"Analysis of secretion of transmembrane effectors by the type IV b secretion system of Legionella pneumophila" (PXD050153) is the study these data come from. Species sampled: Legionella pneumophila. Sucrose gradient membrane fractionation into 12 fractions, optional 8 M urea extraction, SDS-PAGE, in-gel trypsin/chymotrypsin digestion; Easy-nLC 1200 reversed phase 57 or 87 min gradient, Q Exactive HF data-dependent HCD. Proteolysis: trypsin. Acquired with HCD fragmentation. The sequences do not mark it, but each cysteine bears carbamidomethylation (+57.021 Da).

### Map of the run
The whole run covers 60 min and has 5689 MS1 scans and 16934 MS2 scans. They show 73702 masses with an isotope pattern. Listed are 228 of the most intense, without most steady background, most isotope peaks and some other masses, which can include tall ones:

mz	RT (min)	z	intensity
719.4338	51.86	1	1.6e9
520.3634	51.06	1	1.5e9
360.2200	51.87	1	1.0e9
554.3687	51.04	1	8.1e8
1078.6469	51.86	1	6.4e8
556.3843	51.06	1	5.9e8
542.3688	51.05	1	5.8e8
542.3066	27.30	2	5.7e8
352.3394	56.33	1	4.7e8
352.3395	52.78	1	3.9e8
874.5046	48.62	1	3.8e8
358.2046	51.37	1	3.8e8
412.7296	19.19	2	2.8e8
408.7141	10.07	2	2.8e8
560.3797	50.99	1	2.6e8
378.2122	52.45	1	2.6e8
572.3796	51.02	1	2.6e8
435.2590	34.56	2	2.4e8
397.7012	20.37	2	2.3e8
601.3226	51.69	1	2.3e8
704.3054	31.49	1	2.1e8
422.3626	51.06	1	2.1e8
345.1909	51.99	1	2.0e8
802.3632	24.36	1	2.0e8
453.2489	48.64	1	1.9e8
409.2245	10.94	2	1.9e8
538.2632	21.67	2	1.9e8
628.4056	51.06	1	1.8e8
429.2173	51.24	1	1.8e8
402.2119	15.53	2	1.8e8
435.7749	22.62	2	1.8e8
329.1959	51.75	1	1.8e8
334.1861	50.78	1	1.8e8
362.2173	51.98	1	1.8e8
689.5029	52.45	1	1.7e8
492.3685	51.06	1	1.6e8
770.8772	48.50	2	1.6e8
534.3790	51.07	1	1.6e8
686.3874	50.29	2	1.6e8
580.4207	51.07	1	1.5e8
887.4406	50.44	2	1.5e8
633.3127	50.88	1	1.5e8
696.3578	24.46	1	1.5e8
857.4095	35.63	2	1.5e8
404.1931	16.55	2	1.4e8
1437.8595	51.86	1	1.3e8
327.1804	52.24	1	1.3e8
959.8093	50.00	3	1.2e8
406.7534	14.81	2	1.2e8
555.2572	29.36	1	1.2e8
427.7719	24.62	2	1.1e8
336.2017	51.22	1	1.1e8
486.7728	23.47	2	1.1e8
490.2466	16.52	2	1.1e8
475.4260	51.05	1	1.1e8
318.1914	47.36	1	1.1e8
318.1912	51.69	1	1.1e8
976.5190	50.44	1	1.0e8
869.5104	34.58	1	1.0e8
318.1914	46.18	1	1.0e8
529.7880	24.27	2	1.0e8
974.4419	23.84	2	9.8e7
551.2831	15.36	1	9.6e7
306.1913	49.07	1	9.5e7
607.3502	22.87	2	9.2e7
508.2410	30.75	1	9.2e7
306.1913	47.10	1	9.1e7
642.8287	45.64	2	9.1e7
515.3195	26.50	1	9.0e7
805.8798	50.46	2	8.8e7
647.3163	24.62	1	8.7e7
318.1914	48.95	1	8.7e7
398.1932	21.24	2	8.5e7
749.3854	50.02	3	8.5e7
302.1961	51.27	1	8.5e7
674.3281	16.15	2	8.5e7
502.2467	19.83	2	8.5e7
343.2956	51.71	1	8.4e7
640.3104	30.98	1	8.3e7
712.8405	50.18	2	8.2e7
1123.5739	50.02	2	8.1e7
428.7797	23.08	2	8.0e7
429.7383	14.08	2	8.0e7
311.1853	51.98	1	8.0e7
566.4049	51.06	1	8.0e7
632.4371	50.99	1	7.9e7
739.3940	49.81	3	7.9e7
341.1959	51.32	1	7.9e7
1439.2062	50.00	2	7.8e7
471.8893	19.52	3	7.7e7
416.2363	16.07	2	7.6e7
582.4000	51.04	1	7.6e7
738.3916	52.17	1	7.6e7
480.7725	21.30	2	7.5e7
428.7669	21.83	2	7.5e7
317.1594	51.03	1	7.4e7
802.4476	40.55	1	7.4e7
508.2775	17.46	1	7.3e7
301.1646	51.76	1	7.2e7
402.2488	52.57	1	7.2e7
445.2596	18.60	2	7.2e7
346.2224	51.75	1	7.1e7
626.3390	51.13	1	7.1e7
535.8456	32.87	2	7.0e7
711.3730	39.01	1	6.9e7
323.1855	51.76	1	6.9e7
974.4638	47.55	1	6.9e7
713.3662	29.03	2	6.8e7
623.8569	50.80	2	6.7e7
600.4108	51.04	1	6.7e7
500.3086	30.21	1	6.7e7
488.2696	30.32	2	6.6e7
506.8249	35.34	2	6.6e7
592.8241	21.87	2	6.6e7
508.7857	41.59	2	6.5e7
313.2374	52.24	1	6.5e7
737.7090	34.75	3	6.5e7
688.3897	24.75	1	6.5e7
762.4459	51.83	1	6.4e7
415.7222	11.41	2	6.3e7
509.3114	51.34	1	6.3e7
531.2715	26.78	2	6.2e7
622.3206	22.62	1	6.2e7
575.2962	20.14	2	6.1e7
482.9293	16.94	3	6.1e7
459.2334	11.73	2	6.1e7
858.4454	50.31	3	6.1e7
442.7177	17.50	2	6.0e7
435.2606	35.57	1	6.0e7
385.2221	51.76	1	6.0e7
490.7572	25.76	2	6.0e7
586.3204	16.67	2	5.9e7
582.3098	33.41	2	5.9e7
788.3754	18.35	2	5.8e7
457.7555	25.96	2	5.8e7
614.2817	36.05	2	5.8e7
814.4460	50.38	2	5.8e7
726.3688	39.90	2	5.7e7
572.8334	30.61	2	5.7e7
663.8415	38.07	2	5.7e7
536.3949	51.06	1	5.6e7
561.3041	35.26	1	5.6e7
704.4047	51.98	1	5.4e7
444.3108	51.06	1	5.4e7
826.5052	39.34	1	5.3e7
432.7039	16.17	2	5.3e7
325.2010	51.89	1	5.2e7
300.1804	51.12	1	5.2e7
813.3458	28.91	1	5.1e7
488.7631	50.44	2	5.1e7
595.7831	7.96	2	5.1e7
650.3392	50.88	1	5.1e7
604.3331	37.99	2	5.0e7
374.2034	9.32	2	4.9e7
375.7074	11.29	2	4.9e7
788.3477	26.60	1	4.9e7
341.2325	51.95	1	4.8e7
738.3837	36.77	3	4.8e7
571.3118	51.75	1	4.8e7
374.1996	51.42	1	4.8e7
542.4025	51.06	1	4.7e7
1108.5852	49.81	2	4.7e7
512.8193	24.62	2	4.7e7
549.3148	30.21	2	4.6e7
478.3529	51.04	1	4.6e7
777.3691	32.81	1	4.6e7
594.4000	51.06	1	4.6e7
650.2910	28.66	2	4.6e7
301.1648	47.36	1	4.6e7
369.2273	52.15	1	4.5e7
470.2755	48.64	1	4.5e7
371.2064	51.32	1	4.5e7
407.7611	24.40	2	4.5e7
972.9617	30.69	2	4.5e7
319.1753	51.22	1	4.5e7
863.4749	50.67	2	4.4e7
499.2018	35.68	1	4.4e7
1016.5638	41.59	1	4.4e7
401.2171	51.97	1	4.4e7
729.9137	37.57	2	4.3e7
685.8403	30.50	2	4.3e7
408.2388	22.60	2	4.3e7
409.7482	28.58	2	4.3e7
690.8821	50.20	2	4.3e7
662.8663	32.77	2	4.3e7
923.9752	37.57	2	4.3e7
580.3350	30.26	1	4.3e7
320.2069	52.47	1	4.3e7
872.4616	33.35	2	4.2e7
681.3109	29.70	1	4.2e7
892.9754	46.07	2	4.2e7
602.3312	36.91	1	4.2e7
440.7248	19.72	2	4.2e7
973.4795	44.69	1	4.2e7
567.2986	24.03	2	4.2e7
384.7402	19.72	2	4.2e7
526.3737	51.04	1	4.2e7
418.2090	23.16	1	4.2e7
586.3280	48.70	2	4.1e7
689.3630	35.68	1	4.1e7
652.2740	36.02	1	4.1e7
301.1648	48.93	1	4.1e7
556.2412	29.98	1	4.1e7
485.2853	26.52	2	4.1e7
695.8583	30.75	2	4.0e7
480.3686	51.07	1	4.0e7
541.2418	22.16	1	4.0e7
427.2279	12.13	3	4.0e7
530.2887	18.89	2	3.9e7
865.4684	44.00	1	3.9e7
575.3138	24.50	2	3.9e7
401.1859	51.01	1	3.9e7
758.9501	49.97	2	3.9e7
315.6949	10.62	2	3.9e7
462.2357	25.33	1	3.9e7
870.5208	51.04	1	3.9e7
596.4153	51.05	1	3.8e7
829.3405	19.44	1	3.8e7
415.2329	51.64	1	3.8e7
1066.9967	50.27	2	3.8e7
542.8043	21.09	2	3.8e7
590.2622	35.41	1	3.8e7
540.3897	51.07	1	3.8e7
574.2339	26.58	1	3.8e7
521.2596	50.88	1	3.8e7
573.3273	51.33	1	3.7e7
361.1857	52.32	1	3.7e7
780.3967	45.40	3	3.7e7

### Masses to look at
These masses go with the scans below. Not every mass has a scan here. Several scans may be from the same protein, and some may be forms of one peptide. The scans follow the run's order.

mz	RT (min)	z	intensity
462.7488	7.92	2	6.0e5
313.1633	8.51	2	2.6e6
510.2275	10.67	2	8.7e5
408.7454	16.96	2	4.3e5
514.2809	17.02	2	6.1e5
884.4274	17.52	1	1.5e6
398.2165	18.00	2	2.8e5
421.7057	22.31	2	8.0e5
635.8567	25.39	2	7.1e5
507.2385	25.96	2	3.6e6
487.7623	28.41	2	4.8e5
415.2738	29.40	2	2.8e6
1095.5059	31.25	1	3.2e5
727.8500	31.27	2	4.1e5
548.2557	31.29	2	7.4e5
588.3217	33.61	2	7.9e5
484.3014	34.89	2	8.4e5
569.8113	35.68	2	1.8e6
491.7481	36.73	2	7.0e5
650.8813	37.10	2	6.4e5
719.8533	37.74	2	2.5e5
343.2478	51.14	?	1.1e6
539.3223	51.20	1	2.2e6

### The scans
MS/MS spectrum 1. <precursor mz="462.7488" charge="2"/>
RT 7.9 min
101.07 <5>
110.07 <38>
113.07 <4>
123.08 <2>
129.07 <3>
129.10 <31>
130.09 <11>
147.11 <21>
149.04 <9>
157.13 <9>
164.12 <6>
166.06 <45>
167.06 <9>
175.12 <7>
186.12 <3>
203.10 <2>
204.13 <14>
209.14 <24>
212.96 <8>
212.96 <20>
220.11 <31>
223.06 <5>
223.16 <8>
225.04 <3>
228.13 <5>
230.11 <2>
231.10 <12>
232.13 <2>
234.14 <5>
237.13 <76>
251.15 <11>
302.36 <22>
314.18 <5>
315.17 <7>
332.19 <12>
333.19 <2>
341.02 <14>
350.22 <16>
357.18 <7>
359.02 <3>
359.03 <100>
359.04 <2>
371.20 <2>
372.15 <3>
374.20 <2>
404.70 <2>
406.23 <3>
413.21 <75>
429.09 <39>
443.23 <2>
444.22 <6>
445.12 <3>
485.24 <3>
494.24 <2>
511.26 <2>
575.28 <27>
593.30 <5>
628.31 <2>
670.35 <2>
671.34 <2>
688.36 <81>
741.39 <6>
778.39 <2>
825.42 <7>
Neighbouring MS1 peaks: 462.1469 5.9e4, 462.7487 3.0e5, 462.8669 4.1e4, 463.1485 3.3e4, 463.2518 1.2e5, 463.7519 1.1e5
Match: VHLNEQGK
Estimated probability: 0.99
Other contenders: none found
Source protein: Adenosine monophosphate-protein hydrolase SidD (sidD, Q5ZSQ2)
What each peak is: y6 = 688.36, b2 = 237.13, y7(2+) = 413.21, immonium H = 110.07, y1-H2O = 129.10, y5 = 575.28, a2 = 209.14, y1 = 147.11, b3 = 350.22, y2 = 204.13, y3 = 332.19, y1-NH3 = 130.09, int. HL = 251.15, int. HL-CO = 223.16, y3-NH3 = 315.17, y7 = 825.42, int. LNE = 357.18, int. LN = 228.13, y3-H2O = 314.18, b5 = 593.30, immonium Q = 101.07, int. NEQ = 372.15, int. LNEQ = 485.24, y2-H2O = 186.12, y6-NH3 = 671.34, y4-H2O = 443.23, y6-H2O = 670.35, int. HLNE = 494.24, b7 = 778.39, y7-NH3(2+) = 404.70

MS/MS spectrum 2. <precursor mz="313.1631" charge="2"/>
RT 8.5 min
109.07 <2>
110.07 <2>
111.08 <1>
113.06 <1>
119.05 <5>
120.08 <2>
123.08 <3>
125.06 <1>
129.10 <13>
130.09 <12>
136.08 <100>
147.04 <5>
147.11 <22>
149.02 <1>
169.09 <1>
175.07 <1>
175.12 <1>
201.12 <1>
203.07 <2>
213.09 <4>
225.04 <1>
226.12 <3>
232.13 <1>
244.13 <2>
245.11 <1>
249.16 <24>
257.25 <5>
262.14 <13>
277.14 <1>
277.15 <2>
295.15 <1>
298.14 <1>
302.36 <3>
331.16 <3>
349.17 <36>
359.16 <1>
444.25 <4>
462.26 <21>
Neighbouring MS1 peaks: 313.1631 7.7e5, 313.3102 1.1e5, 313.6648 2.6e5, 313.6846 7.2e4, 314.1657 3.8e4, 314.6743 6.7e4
Match: unidentified

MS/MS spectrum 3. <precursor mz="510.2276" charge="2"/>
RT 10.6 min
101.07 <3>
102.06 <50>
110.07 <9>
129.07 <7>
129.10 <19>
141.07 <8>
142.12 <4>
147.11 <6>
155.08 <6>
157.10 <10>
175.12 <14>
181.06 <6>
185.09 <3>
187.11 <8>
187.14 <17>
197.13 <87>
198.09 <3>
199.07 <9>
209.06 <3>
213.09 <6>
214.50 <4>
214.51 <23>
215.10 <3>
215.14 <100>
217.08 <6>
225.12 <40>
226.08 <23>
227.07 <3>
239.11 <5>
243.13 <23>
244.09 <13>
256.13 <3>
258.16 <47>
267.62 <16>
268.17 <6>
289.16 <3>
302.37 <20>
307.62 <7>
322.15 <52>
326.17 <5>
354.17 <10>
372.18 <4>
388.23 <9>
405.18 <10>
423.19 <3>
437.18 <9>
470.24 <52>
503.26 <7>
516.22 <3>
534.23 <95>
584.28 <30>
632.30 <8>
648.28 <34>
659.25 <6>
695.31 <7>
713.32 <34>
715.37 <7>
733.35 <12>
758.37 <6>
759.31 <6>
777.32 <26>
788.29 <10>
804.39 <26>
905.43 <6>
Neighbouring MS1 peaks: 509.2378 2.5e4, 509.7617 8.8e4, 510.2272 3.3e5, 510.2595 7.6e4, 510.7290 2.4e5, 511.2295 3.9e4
Match: ELENPDM[+15.9949]R
Estimated probability: 0.99
Other contenders: none found
Source protein: Adenosine monophosphate-protein hydrolase SidD (sidD, Q5ZSQ2)
What each peak is: a2 = 215.14, y4 = 534.23, y4-CH4SO = 470.24, y2 = 322.15, a1 = 102.06, y2-CH4SO = 258.16, b2-H2O = 225.12, y6-CH4SO = 713.32, y5 = 648.28, y5-CH4SO = 584.28, y6 = 777.32, b2 = 243.13, int. EN-H2O = 226.08, y4(2+) = 267.62, y1 = 175.12, int. EN = 244.09, b3-H2O = 354.17, y3 = 437.18, y6-H2O = 759.31, int. PD = 213.09, b3 = 372.18, int. PD-CO = 185.09, y4-H2O = 516.22

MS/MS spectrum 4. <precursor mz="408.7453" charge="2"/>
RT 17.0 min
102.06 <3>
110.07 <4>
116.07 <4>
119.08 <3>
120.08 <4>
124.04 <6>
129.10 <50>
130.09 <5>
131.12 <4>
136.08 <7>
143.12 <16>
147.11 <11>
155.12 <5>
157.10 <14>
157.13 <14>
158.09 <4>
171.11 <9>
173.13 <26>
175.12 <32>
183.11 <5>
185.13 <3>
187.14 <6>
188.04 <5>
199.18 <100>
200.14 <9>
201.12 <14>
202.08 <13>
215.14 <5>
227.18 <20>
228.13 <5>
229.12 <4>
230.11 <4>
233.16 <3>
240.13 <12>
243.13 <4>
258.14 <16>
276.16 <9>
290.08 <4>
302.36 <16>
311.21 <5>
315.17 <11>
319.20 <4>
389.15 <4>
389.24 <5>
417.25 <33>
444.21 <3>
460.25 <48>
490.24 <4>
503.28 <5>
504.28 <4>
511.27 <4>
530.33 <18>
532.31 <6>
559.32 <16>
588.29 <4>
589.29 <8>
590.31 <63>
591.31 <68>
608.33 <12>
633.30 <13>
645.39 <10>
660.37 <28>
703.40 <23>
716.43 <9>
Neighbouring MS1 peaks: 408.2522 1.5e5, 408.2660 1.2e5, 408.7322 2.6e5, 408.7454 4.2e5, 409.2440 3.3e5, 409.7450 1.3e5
Match: LLSNIEK
Estimated probability: 0.99
Other contenders: none found
Source protein: Dot/Icm T4SS effector PpeB (ppeB, A0A128U062)
What each peak is: a2 = 199.18, y5 = 590.31, y1-H2O = 129.10, y6 = 703.40, b2 = 227.18, y2-H2O = 258.14, int. LSN = 315.17, y1 = 147.11, y2 = 276.16, y1-NH3 = 130.09, y3 = 389.24, y4 = 503.28, int. SNIE = 444.21, immonium E = 102.06

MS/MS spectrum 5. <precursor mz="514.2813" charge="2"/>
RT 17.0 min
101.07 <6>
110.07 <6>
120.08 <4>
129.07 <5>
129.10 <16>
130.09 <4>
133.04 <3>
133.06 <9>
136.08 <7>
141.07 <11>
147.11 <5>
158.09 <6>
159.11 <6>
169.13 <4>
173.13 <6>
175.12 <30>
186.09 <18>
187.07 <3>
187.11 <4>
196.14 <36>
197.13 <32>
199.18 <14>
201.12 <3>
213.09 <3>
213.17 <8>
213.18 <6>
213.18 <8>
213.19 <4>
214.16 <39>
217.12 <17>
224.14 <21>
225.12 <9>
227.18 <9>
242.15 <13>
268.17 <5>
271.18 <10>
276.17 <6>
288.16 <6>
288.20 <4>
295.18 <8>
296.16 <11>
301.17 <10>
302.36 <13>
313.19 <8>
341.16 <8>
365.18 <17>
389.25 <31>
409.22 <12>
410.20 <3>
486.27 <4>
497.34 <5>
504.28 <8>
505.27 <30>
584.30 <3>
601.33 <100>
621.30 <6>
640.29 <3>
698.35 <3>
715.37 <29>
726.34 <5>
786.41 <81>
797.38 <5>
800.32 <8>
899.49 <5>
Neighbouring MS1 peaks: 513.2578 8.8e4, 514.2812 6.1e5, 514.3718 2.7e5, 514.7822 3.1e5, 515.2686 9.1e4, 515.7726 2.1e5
Match: QLANPDLTR
Estimated probability: 0.99
Other contenders: none found
Source protein: Dot/Icm T4SS effector PpeB (ppeB, A0A128U062)
What each peak is: y5 = 601.33, y7 = 786.41, a2 = 214.16, y3 = 389.25, precursor-H2O(2+) = 505.27, y1 = 175.12, y6 = 715.37, b2-H2O = 224.14, int. AN = 186.09, b2 = 242.15, b4-H2O = 409.22, b3-NH3 = 296.16, y5(2+) = 301.17, b2-NH3 = 225.12, y4 = 504.28, b3 = 313.19, b3-H2O = 295.18, b6-H2O = 621.30, y1-NH3 = 158.09, a1 = 101.07, y2 = 276.17, y8 = 899.49, y4-H2O = 486.27, int. PD = 213.09, y6-NH3 = 698.35, y5-NH3 = 584.30, b4-NH3 = 410.20

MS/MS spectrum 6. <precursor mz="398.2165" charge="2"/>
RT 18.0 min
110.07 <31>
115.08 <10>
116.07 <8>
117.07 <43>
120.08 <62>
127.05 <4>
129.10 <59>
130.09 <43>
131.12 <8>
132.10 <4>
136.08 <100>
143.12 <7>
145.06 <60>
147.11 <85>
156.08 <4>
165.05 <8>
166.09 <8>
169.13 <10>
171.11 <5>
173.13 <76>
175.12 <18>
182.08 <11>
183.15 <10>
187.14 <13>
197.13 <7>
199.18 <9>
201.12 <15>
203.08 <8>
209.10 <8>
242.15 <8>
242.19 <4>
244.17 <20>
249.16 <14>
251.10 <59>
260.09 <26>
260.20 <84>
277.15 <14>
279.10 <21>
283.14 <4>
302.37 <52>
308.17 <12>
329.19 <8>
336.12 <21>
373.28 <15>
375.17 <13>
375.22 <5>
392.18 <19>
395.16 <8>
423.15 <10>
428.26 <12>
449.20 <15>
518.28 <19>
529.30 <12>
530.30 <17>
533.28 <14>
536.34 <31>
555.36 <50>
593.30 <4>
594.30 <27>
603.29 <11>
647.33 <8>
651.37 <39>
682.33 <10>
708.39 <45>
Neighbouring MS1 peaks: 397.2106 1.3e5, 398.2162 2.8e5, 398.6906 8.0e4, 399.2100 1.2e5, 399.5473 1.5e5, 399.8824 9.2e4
Match: SGDYIIK
Estimated probability: 0.99
Other contenders: none found
Source protein: S41 family peptidase (JBJ86_08450, A0A130SFW9)
What each peak is: immonium Y = 136.08, y1 = 147.11, y2 = 260.20, b2 = 145.06, y1-H2O = 129.10, y6 = 708.39, a2 = 117.07, y1-NH3 = 130.09, y5 = 651.37, y4 = 536.34, b3 = 260.09, int. GDY = 336.12, int. DYI = 392.18, y3 = 373.28, int. GDYI = 449.20, b4 = 423.15, a4 = 395.16, y2-H2O = 242.19, b2-H2O = 127.05

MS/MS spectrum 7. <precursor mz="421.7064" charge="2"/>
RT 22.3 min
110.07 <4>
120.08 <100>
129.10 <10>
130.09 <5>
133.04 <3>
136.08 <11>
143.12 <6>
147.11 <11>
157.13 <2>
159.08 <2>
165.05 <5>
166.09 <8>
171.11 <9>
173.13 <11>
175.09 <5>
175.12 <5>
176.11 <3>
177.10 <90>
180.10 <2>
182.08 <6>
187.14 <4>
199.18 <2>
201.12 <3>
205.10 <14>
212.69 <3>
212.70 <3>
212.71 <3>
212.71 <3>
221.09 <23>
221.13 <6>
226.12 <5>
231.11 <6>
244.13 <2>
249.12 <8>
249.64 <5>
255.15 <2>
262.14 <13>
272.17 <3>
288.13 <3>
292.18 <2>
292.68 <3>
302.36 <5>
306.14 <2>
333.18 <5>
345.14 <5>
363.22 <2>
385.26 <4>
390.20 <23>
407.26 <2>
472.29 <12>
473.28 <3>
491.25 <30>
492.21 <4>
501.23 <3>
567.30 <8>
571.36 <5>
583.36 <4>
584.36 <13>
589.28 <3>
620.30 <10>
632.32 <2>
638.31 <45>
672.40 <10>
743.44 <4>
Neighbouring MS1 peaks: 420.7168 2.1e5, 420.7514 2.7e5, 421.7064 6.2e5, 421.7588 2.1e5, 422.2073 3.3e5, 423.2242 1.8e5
Match: GFFTGADK
Estimated probability: 0.99
Other contenders: none found
Source protein: Adenosine monophosphate-protein hydrolase SidD (sidD, Q5ZSQ2)
What each peak is: immonium F = 120.08, a2 = 177.10, y6 = 638.31, y5 = 491.25, y4 = 390.20, b2 = 205.10, y2 = 262.14, y1 = 147.11, y1-H2O = 129.10, y6-H2O = 620.30, int. FT = 249.12, int. FT-CO = 221.13, int. FT-H2O = 231.11, y1-NH3 = 130.09, int. TGAD = 345.14, y3 = 333.18, int. FTG-H2O = 288.13, y2-H2O = 244.13, int. FTG = 306.14, int. TG = 159.08

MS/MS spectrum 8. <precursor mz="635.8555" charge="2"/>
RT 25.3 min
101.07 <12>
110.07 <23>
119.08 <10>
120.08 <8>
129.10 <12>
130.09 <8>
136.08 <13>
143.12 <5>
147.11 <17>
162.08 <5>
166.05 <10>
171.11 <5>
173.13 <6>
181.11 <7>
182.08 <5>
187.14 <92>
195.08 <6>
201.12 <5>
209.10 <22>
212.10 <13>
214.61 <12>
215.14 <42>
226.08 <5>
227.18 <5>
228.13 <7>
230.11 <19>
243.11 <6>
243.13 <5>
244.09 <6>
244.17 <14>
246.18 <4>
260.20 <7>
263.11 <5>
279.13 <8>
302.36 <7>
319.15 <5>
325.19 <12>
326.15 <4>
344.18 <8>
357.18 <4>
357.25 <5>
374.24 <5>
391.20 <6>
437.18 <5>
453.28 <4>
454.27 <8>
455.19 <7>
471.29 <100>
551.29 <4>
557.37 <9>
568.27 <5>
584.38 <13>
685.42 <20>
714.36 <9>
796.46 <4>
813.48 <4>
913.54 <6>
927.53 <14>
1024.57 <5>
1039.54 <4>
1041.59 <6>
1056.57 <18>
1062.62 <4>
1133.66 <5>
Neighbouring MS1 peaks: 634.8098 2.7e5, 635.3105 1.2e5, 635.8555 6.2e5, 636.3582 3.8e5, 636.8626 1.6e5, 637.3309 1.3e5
Match: TLENQTIPNLK
Estimated probability: 0.99
Other contenders: none found
Source protein: Dot/Icm T4SS effector PpeB (ppeB, A0A128U062)
What each peak is: y4 = 471.29, a2 = 187.14, b2 = 215.14, y6 = 685.42, int. QT = 230.11, y9 = 1056.57, y1 = 147.11, y8 = 927.53, int. PN = 212.10, y5 = 584.38, int. IPN = 325.19, y1-H2O = 129.10, immonium Q = 101.07, y1-NH3 = 130.09, y4-NH3 = 454.27, b3 = 344.18, int. NL = 228.13, y2 = 260.20, int. NQ = 243.11, int. EN = 244.09, y3 = 374.24, int. EN-H2O = 226.08, int. LE = 243.13, b5-H2O = 568.27, int. LEN = 357.18, y7-NH3 = 796.46, y4-H2O = 453.28, y7 = 813.48, y9-NH3 = 1039.54

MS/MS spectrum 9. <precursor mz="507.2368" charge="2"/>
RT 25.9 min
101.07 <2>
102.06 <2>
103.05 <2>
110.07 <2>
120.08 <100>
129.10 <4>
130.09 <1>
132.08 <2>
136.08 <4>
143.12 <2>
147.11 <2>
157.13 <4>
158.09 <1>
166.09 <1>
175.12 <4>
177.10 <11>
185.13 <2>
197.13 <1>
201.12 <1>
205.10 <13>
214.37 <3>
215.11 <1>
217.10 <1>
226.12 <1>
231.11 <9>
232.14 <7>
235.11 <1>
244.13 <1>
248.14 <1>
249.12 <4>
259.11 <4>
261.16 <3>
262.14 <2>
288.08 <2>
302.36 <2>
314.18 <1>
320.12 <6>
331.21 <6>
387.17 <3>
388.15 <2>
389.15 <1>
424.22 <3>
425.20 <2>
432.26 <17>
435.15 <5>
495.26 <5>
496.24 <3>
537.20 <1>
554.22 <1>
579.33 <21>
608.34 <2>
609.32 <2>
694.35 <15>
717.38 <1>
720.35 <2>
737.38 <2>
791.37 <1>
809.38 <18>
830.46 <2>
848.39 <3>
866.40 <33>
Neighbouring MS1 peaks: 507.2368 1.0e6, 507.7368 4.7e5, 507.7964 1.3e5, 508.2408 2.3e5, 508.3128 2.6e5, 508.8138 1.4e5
Match: FGDDFTVGR
Estimated probability: 0.99
Other contenders: none found
Source protein: Adenosine monophosphate-protein hydrolase SidD (sidD, Q5ZSQ2)
What each peak is: immonium F = 120.08, y8 = 866.40, y5 = 579.33, y7 = 809.38, y4 = 432.26, y6 = 694.35, b2 = 205.10, a2 = 177.10, int. FT-H2O = 231.11, y2 = 232.14, y3 = 331.21, b3 = 320.12, b4 = 435.15, y1 = 175.12, int. FT = 249.12, y8-H2O = 848.39, int. GDD = 288.08, y2-NH3 = 215.11, y7-H2O = 791.37, int. TV = 201.12, y1-NH3 = 158.09, y3-NH3 = 314.18

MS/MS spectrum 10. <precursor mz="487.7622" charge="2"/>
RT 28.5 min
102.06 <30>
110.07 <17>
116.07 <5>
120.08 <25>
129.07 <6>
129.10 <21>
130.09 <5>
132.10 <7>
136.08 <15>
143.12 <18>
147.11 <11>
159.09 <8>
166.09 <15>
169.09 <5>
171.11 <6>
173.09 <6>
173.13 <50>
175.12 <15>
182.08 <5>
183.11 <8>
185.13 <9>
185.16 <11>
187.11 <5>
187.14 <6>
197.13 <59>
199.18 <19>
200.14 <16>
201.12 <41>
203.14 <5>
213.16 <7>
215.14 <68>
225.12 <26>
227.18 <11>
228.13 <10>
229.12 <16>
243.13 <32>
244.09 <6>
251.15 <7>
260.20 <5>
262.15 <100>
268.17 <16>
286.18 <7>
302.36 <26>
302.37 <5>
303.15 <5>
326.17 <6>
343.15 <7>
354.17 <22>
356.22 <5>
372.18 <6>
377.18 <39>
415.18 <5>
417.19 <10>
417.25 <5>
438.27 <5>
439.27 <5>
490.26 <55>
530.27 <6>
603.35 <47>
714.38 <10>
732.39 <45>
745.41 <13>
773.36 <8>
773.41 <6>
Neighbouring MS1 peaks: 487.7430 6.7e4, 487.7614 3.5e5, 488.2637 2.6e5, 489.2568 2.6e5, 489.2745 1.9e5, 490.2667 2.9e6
Match: ELEILDSR
Estimated probability: 0.99
Other contenders: none found
Source protein: Dot/Icm T4SS effector PpeB (ppeB, A0A128U062)
What each peak is: y2 = 262.15, a2 = 215.14, y4 = 490.26, y5 = 603.35, y6 = 732.39, int. LD-CO = 201.12, y3 = 377.18, b2 = 243.13, a1 = 102.06, b2-H2O = 225.12, b3-H2O = 354.17, int. IL-CO = 199.18, int. LD = 229.12, y1 = 175.12, int. IL = 227.18, y6-H2O = 714.38, b3 = 372.18, int. LEI = 356.22

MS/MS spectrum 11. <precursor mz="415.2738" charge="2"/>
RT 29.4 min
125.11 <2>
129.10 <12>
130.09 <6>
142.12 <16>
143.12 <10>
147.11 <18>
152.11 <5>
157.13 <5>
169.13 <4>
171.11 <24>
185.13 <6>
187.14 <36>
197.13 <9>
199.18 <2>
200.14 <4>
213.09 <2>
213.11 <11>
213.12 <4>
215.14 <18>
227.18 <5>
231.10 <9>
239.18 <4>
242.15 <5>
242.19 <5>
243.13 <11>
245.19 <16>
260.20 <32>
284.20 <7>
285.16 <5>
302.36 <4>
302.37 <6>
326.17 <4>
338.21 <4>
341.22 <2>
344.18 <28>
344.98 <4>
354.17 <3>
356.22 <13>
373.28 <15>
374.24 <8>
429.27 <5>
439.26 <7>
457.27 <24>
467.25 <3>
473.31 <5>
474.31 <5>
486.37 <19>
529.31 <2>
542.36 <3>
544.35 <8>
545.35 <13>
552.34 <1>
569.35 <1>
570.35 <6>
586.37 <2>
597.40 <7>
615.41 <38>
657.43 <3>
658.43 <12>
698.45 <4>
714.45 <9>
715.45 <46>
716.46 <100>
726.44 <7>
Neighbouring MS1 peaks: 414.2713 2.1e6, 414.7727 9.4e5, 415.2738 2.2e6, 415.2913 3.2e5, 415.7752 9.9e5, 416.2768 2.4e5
Match: ITELLLK
Estimated probability: 0.99
Other contenders: none found
Source protein: Adenosine monophosphate-protein hydrolase SidD (sidD, Q5ZSQ2)
What each peak is: y6 = 716.46, y5 = 615.41, a2 = 187.14, y2 = 260.20, b3 = 344.18, b4 = 457.27, y4 = 486.37, y1 = 147.11, b2 = 215.14, y3 = 373.28, int. ELL = 356.22, y1-H2O = 129.10, int. EL = 243.13, int. TE = 231.10, b2-H2O = 197.13, y5-H2O = 597.40, b4-H2O = 439.26, y1-NH3 = 130.09, b5 = 570.35, int. LL = 227.18, a4 = 429.27, y2-H2O = 242.19, b3-H2O = 326.17, int. ELL-H2O = 338.21, y6-H2O = 698.45, a5 = 542.36, int. LL-CO = 199.18, int. TE-H2O = 213.09, b5-H2O = 552.34

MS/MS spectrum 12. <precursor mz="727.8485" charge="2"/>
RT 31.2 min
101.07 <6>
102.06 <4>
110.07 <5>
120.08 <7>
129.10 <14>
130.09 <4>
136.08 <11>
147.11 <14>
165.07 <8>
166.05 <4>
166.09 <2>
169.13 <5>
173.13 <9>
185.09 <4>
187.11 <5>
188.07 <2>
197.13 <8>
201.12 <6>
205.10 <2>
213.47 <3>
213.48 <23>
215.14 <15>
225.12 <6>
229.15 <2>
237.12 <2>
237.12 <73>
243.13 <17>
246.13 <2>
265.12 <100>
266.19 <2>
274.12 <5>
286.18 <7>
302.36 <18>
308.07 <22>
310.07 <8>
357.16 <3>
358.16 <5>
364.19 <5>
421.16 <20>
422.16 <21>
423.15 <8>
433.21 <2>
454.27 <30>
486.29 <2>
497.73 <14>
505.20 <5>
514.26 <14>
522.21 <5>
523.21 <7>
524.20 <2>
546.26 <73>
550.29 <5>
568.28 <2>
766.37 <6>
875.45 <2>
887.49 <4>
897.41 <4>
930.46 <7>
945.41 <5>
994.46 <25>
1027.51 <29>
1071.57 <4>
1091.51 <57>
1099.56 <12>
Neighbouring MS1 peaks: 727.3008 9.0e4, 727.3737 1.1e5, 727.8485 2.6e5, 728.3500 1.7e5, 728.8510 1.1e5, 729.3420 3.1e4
Match: TYVPPMLEM[+15.9949]TEK
Estimated probability: 0.98
Other contenders: none found
Source protein: Adenosine monophosphate-protein hydrolase SidD (sidD, Q5ZSQ2)
What each peak is: b2 = 265.12, a2 = 237.12, y9(2+) = 546.26, y9 = 1091.51, y9-CH4SO = 1027.51, y8 = 994.46, int. LE = 243.13, int. LE-CO = 215.14, y1 = 147.11, y9-CH4SO(2+) = 514.26, y8(2+) = 497.73, y1-H2O = 129.10, immonium Y = 136.08, int. VP = 197.13, y8-CH4SO = 930.46, y6 = 766.37, int. LE-H2O = 225.12, b3 = 364.19, int. VP-CO = 169.13, y1-NH3 = 130.09, y7 = 897.41, immonium E = 102.06, int. PPMLE = 568.28

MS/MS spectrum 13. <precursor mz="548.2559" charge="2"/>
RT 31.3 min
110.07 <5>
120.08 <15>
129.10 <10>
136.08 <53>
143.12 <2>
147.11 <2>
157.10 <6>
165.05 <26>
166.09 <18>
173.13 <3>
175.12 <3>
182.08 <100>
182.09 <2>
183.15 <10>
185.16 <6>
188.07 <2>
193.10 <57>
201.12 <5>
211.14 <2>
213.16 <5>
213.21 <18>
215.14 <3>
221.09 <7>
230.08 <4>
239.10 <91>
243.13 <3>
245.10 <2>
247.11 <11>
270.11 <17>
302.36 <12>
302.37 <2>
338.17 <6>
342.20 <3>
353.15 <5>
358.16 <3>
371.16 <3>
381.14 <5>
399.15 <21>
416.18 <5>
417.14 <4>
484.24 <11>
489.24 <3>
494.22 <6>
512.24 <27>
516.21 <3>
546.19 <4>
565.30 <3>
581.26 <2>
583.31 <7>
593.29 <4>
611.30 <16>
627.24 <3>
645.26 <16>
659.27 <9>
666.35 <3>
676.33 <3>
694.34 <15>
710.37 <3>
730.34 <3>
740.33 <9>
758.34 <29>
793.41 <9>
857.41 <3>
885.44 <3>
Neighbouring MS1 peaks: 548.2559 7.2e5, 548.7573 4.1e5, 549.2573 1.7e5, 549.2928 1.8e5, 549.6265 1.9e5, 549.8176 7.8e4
Match: VM[+15.9949]PGDELVGY
Estimated probability: 0.99
Other contenders: none found
Source protein: Adenosine monophosphate-protein hydrolase SidD (sidD, Q5ZSQ2)
What each peak is: y1 = 182.08, y2 = 239.10, immonium Y = 136.08, b7 = 758.34, int. PGDEL = 512.24, int. PGDE = 399.15, int. PGD = 270.11, b6 = 645.26, int. PGDELV = 611.30, b7-CH4SO = 694.34, b2 = 247.11, int. VG-CO = 129.10, b8-CH4SO = 793.41, b7-H2O = 740.33, y2-H2O = 221.09, int. VG = 157.10, y3 = 338.17, int. LV-CO = 185.16, int. LV = 213.16, int. M[+15.9949]PGD = 417.14, int. DEL = 358.16, b8 = 857.41, a7 = 730.34, b6-H2O = 627.24, int. ELV = 342.20, b5 = 516.21, int. EL = 243.13, int. EL-CO = 215.14, b6-CH4SO = 581.26, int. M[+15.9949]P = 245.10

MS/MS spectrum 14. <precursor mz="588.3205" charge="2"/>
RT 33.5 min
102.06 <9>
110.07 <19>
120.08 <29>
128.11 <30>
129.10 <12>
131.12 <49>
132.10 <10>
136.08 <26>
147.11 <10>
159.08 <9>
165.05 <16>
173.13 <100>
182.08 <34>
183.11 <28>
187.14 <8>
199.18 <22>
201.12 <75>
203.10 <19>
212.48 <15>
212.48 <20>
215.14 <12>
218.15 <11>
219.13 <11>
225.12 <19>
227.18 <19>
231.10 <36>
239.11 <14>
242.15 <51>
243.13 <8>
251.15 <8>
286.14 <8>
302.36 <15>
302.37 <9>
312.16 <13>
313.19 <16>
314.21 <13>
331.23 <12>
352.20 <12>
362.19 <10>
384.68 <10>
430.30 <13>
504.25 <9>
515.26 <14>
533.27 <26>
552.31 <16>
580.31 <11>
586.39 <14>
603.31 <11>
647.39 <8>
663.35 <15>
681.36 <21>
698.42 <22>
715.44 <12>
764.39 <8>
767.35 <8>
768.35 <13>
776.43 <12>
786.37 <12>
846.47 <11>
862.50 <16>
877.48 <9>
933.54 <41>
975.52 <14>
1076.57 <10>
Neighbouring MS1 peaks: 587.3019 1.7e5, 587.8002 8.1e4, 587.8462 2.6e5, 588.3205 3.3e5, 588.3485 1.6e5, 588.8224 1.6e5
Match: VTESLIHTIY
Estimated probability: 0.99
Other contenders: none found
Source protein: Adenosine monophosphate-protein hydrolase SidD (sidD, Q5ZSQ2)
What each peak is: a2 = 173.13, b2 = 201.12, y1 = 182.08, b2-H2O = 183.11, y4 = 533.27, immonium Y = 136.08, immonium H = 110.07, y4-H2O = 515.26, y8 = 975.52, b3-H2O = 312.16, int. SLI = 314.21, int. IHT = 352.20, y7 = 846.47, y9 = 1076.57, immonium E = 102.06

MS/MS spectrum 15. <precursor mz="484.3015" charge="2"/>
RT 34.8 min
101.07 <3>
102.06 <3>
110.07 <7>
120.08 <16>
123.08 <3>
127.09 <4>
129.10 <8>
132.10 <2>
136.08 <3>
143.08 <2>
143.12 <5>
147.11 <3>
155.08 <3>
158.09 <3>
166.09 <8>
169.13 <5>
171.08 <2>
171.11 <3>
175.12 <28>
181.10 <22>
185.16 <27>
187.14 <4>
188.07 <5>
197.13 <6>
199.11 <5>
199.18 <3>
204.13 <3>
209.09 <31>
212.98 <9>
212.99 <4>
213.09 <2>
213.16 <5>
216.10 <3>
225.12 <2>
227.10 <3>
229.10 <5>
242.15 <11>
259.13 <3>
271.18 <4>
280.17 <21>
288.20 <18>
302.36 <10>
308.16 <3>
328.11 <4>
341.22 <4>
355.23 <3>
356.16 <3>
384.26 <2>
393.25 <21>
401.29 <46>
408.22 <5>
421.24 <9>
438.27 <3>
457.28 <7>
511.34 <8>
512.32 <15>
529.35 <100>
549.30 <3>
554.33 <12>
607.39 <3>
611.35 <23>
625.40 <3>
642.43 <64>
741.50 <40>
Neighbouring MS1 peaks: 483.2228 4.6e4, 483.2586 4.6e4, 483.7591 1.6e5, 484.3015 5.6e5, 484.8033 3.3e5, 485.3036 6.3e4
Match: EPVIQLLR
Estimated probability: 0.99
Other contenders: none found
Source protein: Lysosomal dipeptide transporter MFSD1 (JBJ86_07470, A0AAN5PJ14)
What each peak is: y4 = 529.35, y5 = 642.43, y3 = 401.29, y6 = 741.50, b2-H2O = 209.09, y1 = 175.12, int. VI-CO = 185.16, y2 = 288.20, y4-NH3 = 512.32, int. IQ = 242.15, b4-H2O = 421.24, y4-H2O = 511.34, int. PV = 197.13, int. VI = 213.16, int. PV-CO = 169.13, a2 = 199.11, y2-NH3 = 271.18, int. VIQ = 341.22, immonium Q = 101.07, b5-H2O = 549.30, b3-H2O = 308.16, y5-NH3 = 625.40, int. IQL = 355.23, int. PVIQ = 438.27, a1 = 102.06, b2 = 227.10, y1-NH3 = 158.09, y3-NH3 = 384.26

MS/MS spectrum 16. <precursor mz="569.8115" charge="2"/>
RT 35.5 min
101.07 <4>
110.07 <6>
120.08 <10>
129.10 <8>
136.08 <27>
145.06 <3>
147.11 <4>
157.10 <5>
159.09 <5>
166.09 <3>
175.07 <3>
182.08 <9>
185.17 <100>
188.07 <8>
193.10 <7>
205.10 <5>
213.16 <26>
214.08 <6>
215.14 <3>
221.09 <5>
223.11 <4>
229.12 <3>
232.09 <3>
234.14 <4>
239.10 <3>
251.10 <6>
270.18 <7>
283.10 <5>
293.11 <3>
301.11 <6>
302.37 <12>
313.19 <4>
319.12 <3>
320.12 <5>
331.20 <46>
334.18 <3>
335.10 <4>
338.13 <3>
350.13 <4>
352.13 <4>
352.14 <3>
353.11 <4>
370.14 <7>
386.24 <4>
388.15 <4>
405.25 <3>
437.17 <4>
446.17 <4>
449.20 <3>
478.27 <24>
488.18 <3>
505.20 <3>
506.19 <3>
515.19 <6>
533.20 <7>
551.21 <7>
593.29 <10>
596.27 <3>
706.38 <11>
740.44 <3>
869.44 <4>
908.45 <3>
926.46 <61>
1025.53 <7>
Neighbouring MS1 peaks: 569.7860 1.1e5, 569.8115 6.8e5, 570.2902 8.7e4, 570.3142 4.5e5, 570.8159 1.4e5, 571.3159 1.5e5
Match: LVGYLDFPSK
Estimated probability: 0.99
Other contenders: none found
Source protein: Adenosine monophosphate-protein hydrolase SidD (sidD, Q5ZSQ2)
What each peak is: a2 = 185.17, y8 = 926.46, y3 = 331.20, immonium Y = 136.08, b2 = 213.16, y4 = 478.27, y6 = 706.38, immonium F = 120.08, y5 = 593.29, y1-H2O = 129.10, int. GY-CO = 193.10, b3 = 270.18, y9 = 1025.53, int. GY = 221.09, int. VG = 157.10, y7 = 869.44, y2 = 234.14, y1 = 147.11, y3-H2O = 313.19, int. GYLD = 449.20, int. LD = 229.12, y8-H2O = 908.45, int. GYL = 334.18

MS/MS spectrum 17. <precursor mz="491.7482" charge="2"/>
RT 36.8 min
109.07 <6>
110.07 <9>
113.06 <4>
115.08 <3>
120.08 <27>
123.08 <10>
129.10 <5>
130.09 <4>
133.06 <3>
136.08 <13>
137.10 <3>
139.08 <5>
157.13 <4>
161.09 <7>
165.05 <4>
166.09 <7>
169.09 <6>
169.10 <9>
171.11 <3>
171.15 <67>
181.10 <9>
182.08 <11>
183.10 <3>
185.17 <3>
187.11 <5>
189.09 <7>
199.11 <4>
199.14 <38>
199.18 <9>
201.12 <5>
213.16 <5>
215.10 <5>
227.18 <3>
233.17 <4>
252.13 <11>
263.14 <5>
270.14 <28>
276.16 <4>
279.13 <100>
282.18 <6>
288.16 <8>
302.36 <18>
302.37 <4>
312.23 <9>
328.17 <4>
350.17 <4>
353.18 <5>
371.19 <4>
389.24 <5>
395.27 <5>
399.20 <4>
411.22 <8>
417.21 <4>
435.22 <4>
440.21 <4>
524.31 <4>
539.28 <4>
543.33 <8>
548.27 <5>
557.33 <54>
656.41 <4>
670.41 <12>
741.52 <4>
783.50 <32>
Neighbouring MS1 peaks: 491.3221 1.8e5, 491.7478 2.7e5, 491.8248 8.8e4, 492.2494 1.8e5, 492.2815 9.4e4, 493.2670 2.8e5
Match: unassigned

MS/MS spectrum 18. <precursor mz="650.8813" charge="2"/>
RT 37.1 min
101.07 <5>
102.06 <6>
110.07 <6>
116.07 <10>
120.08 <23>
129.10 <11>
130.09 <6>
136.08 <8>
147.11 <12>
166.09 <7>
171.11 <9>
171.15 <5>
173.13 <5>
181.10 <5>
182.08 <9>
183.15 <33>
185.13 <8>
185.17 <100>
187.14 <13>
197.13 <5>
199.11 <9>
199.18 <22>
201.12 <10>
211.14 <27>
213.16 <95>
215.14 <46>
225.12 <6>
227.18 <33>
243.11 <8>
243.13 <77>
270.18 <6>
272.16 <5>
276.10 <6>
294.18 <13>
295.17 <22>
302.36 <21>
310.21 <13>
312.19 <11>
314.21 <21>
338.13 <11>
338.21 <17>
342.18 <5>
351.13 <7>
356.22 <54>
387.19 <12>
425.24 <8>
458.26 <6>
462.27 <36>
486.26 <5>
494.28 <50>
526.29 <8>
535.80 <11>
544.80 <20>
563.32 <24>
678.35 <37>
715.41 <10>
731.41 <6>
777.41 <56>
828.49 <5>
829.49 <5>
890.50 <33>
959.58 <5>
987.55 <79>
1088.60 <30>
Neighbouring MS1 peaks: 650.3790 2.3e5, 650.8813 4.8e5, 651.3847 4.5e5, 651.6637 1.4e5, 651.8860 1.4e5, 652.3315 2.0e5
Match: VITPLVDTPAFK
Estimated probability: 0.99
Other contenders: none found
Source protein: S41 family peptidase (JBJ86_08450, A0A130SFW9)
What each peak is: a2 = 185.17, b2 = 213.16, y9 = 987.55, y7 = 777.41, y9(2+) = 494.28, int. IT = 215.14, y6 = 678.35, y4 = 462.27, y8 = 890.50, int. PL-CO = 183.15, y10 = 1088.60, int. PL = 211.14, y5 = 563.32, immonium F = 120.08, b3 = 314.21, y10(2+) = 544.80, y2 = 294.18, int. IT-CO = 187.14, int. PLV = 310.21, y1 = 147.11, int. ITP = 312.19, y1-H2O = 129.10, y10-H2O(2+) = 535.80, int. TP-CO = 171.11, int. TP = 199.11, int. PLVD = 425.24, int. PLVDT = 526.29, y1-NH3 = 130.09, int. TP-H2O = 181.10, int. IT-H2O = 197.13

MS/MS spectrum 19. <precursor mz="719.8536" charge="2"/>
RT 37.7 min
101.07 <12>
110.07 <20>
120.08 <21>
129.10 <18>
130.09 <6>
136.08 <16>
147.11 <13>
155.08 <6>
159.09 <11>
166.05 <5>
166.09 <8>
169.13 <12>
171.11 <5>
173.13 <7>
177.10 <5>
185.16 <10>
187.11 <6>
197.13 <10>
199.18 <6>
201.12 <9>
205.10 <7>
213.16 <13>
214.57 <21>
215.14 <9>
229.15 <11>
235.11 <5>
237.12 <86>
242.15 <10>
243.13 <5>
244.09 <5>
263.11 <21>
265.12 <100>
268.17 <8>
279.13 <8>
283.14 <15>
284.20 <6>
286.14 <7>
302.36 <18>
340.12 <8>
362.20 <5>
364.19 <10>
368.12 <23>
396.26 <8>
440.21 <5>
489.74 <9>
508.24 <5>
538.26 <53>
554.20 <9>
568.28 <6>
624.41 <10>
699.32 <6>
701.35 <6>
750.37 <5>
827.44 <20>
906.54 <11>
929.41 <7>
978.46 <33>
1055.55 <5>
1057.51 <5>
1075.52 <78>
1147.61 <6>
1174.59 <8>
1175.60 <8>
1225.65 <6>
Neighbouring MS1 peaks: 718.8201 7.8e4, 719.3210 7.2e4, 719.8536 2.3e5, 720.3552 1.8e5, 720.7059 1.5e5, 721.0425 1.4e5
Against scan 12, the neutral mass is about 15.99 Da lighter. Shared peaks include scan 12's b2, b3 and y1. Moved by the same mass, divided by the ion's charge: that scan's y6 to 750.37, y8 to 978.46, y8(2+) to 489.74, y9 to 1075.52, y9(2+) to 538.26.
Match: TYVPPMLEMTEK
Estimated probability: 0.99
Other contenders: none found
Source protein: Adenosine monophosphate-protein hydrolase SidD (sidD, Q5ZSQ2)
What each peak is: b2 = 265.12, a2 = 237.12, y9 = 1075.52, y9(2+) = 538.26, y8 = 978.46, y1-H2O = 129.10, immonium Y = 136.08, y1 = 147.11, int. VP-CO = 169.13, int. VP = 197.13, b3 = 364.19, int. LE-CO = 215.14, y8(2+) = 489.74, y10 = 1174.59, int. PPMLE = 568.28, int. PPMLEM = 699.32, y1-NH3 = 130.09, y6 = 750.37, y4 = 508.24, y9-H2O = 1057.51, int. LE = 243.13

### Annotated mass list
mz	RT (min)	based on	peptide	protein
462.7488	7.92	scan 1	VHLNEQGK	sidD
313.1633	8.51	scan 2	unknown	-
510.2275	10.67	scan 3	ELENPDM[+15.9949]R	sidD
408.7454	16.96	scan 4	LLSNIEK	ppeB
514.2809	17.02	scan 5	QLANPDLTR	ppeB
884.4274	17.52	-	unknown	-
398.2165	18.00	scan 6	SGDYIIK	S41 family peptidase (A0A130SFW9)
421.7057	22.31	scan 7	GFFTGADK	sidD
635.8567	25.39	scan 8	TLENQTIPNLK	ppeB
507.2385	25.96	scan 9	FGDDFTVGR	sidD
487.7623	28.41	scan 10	ELEILDSR	ppeB
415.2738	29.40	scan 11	ITELLLK	sidD
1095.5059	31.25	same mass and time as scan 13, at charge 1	VM[+15.9949]PGDELVGY	sidD
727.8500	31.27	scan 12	TYVPPMLEM[+15.9949]TEK	sidD
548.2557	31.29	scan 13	VM[+15.9949]PGDELVGY	sidD
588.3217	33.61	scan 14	VTESLIHTIY	sidD
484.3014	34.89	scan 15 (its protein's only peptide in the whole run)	EPVIQLLR	Lysosomal dipeptide transporter MFSD1 (A0AAN5PJ14) (rests on one peptide)
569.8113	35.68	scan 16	LVGYLDFPSK	sidD
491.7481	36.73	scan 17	unknown	-
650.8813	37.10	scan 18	VITPLVDTPAFK	S41 family peptidase (A0A130SFW9)
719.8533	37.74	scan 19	TYVPPMLEMTEK	sidD
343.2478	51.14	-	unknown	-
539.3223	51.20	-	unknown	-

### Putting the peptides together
- Scans 1, 3, 7, 9, 11, 12, 13, 14, 16 and 19: 9 peptides of Adenosine monophosphate-protein hydrolase SidD (sidD, Q5ZSQ2). These scans cover residues 75-82, 148-157, 242-263, 324-332, 375-382, 424-433 and 440-454 of its 507 residues.
- Scans 4, 5, 8 and 10: 4 peptides of Dot/Icm T4SS effector PpeB (ppeB, A0A128U062). These scans cover residues 183-190, 230-236, 330-338 and 458-468 of its 546 residues.
- Scans 6 and 18: 2 peptides of S41 family peptidase (JBJ86_08450, A0A130SFW9). These scans cover residues 120-131 and 136-142 of its 445 residues.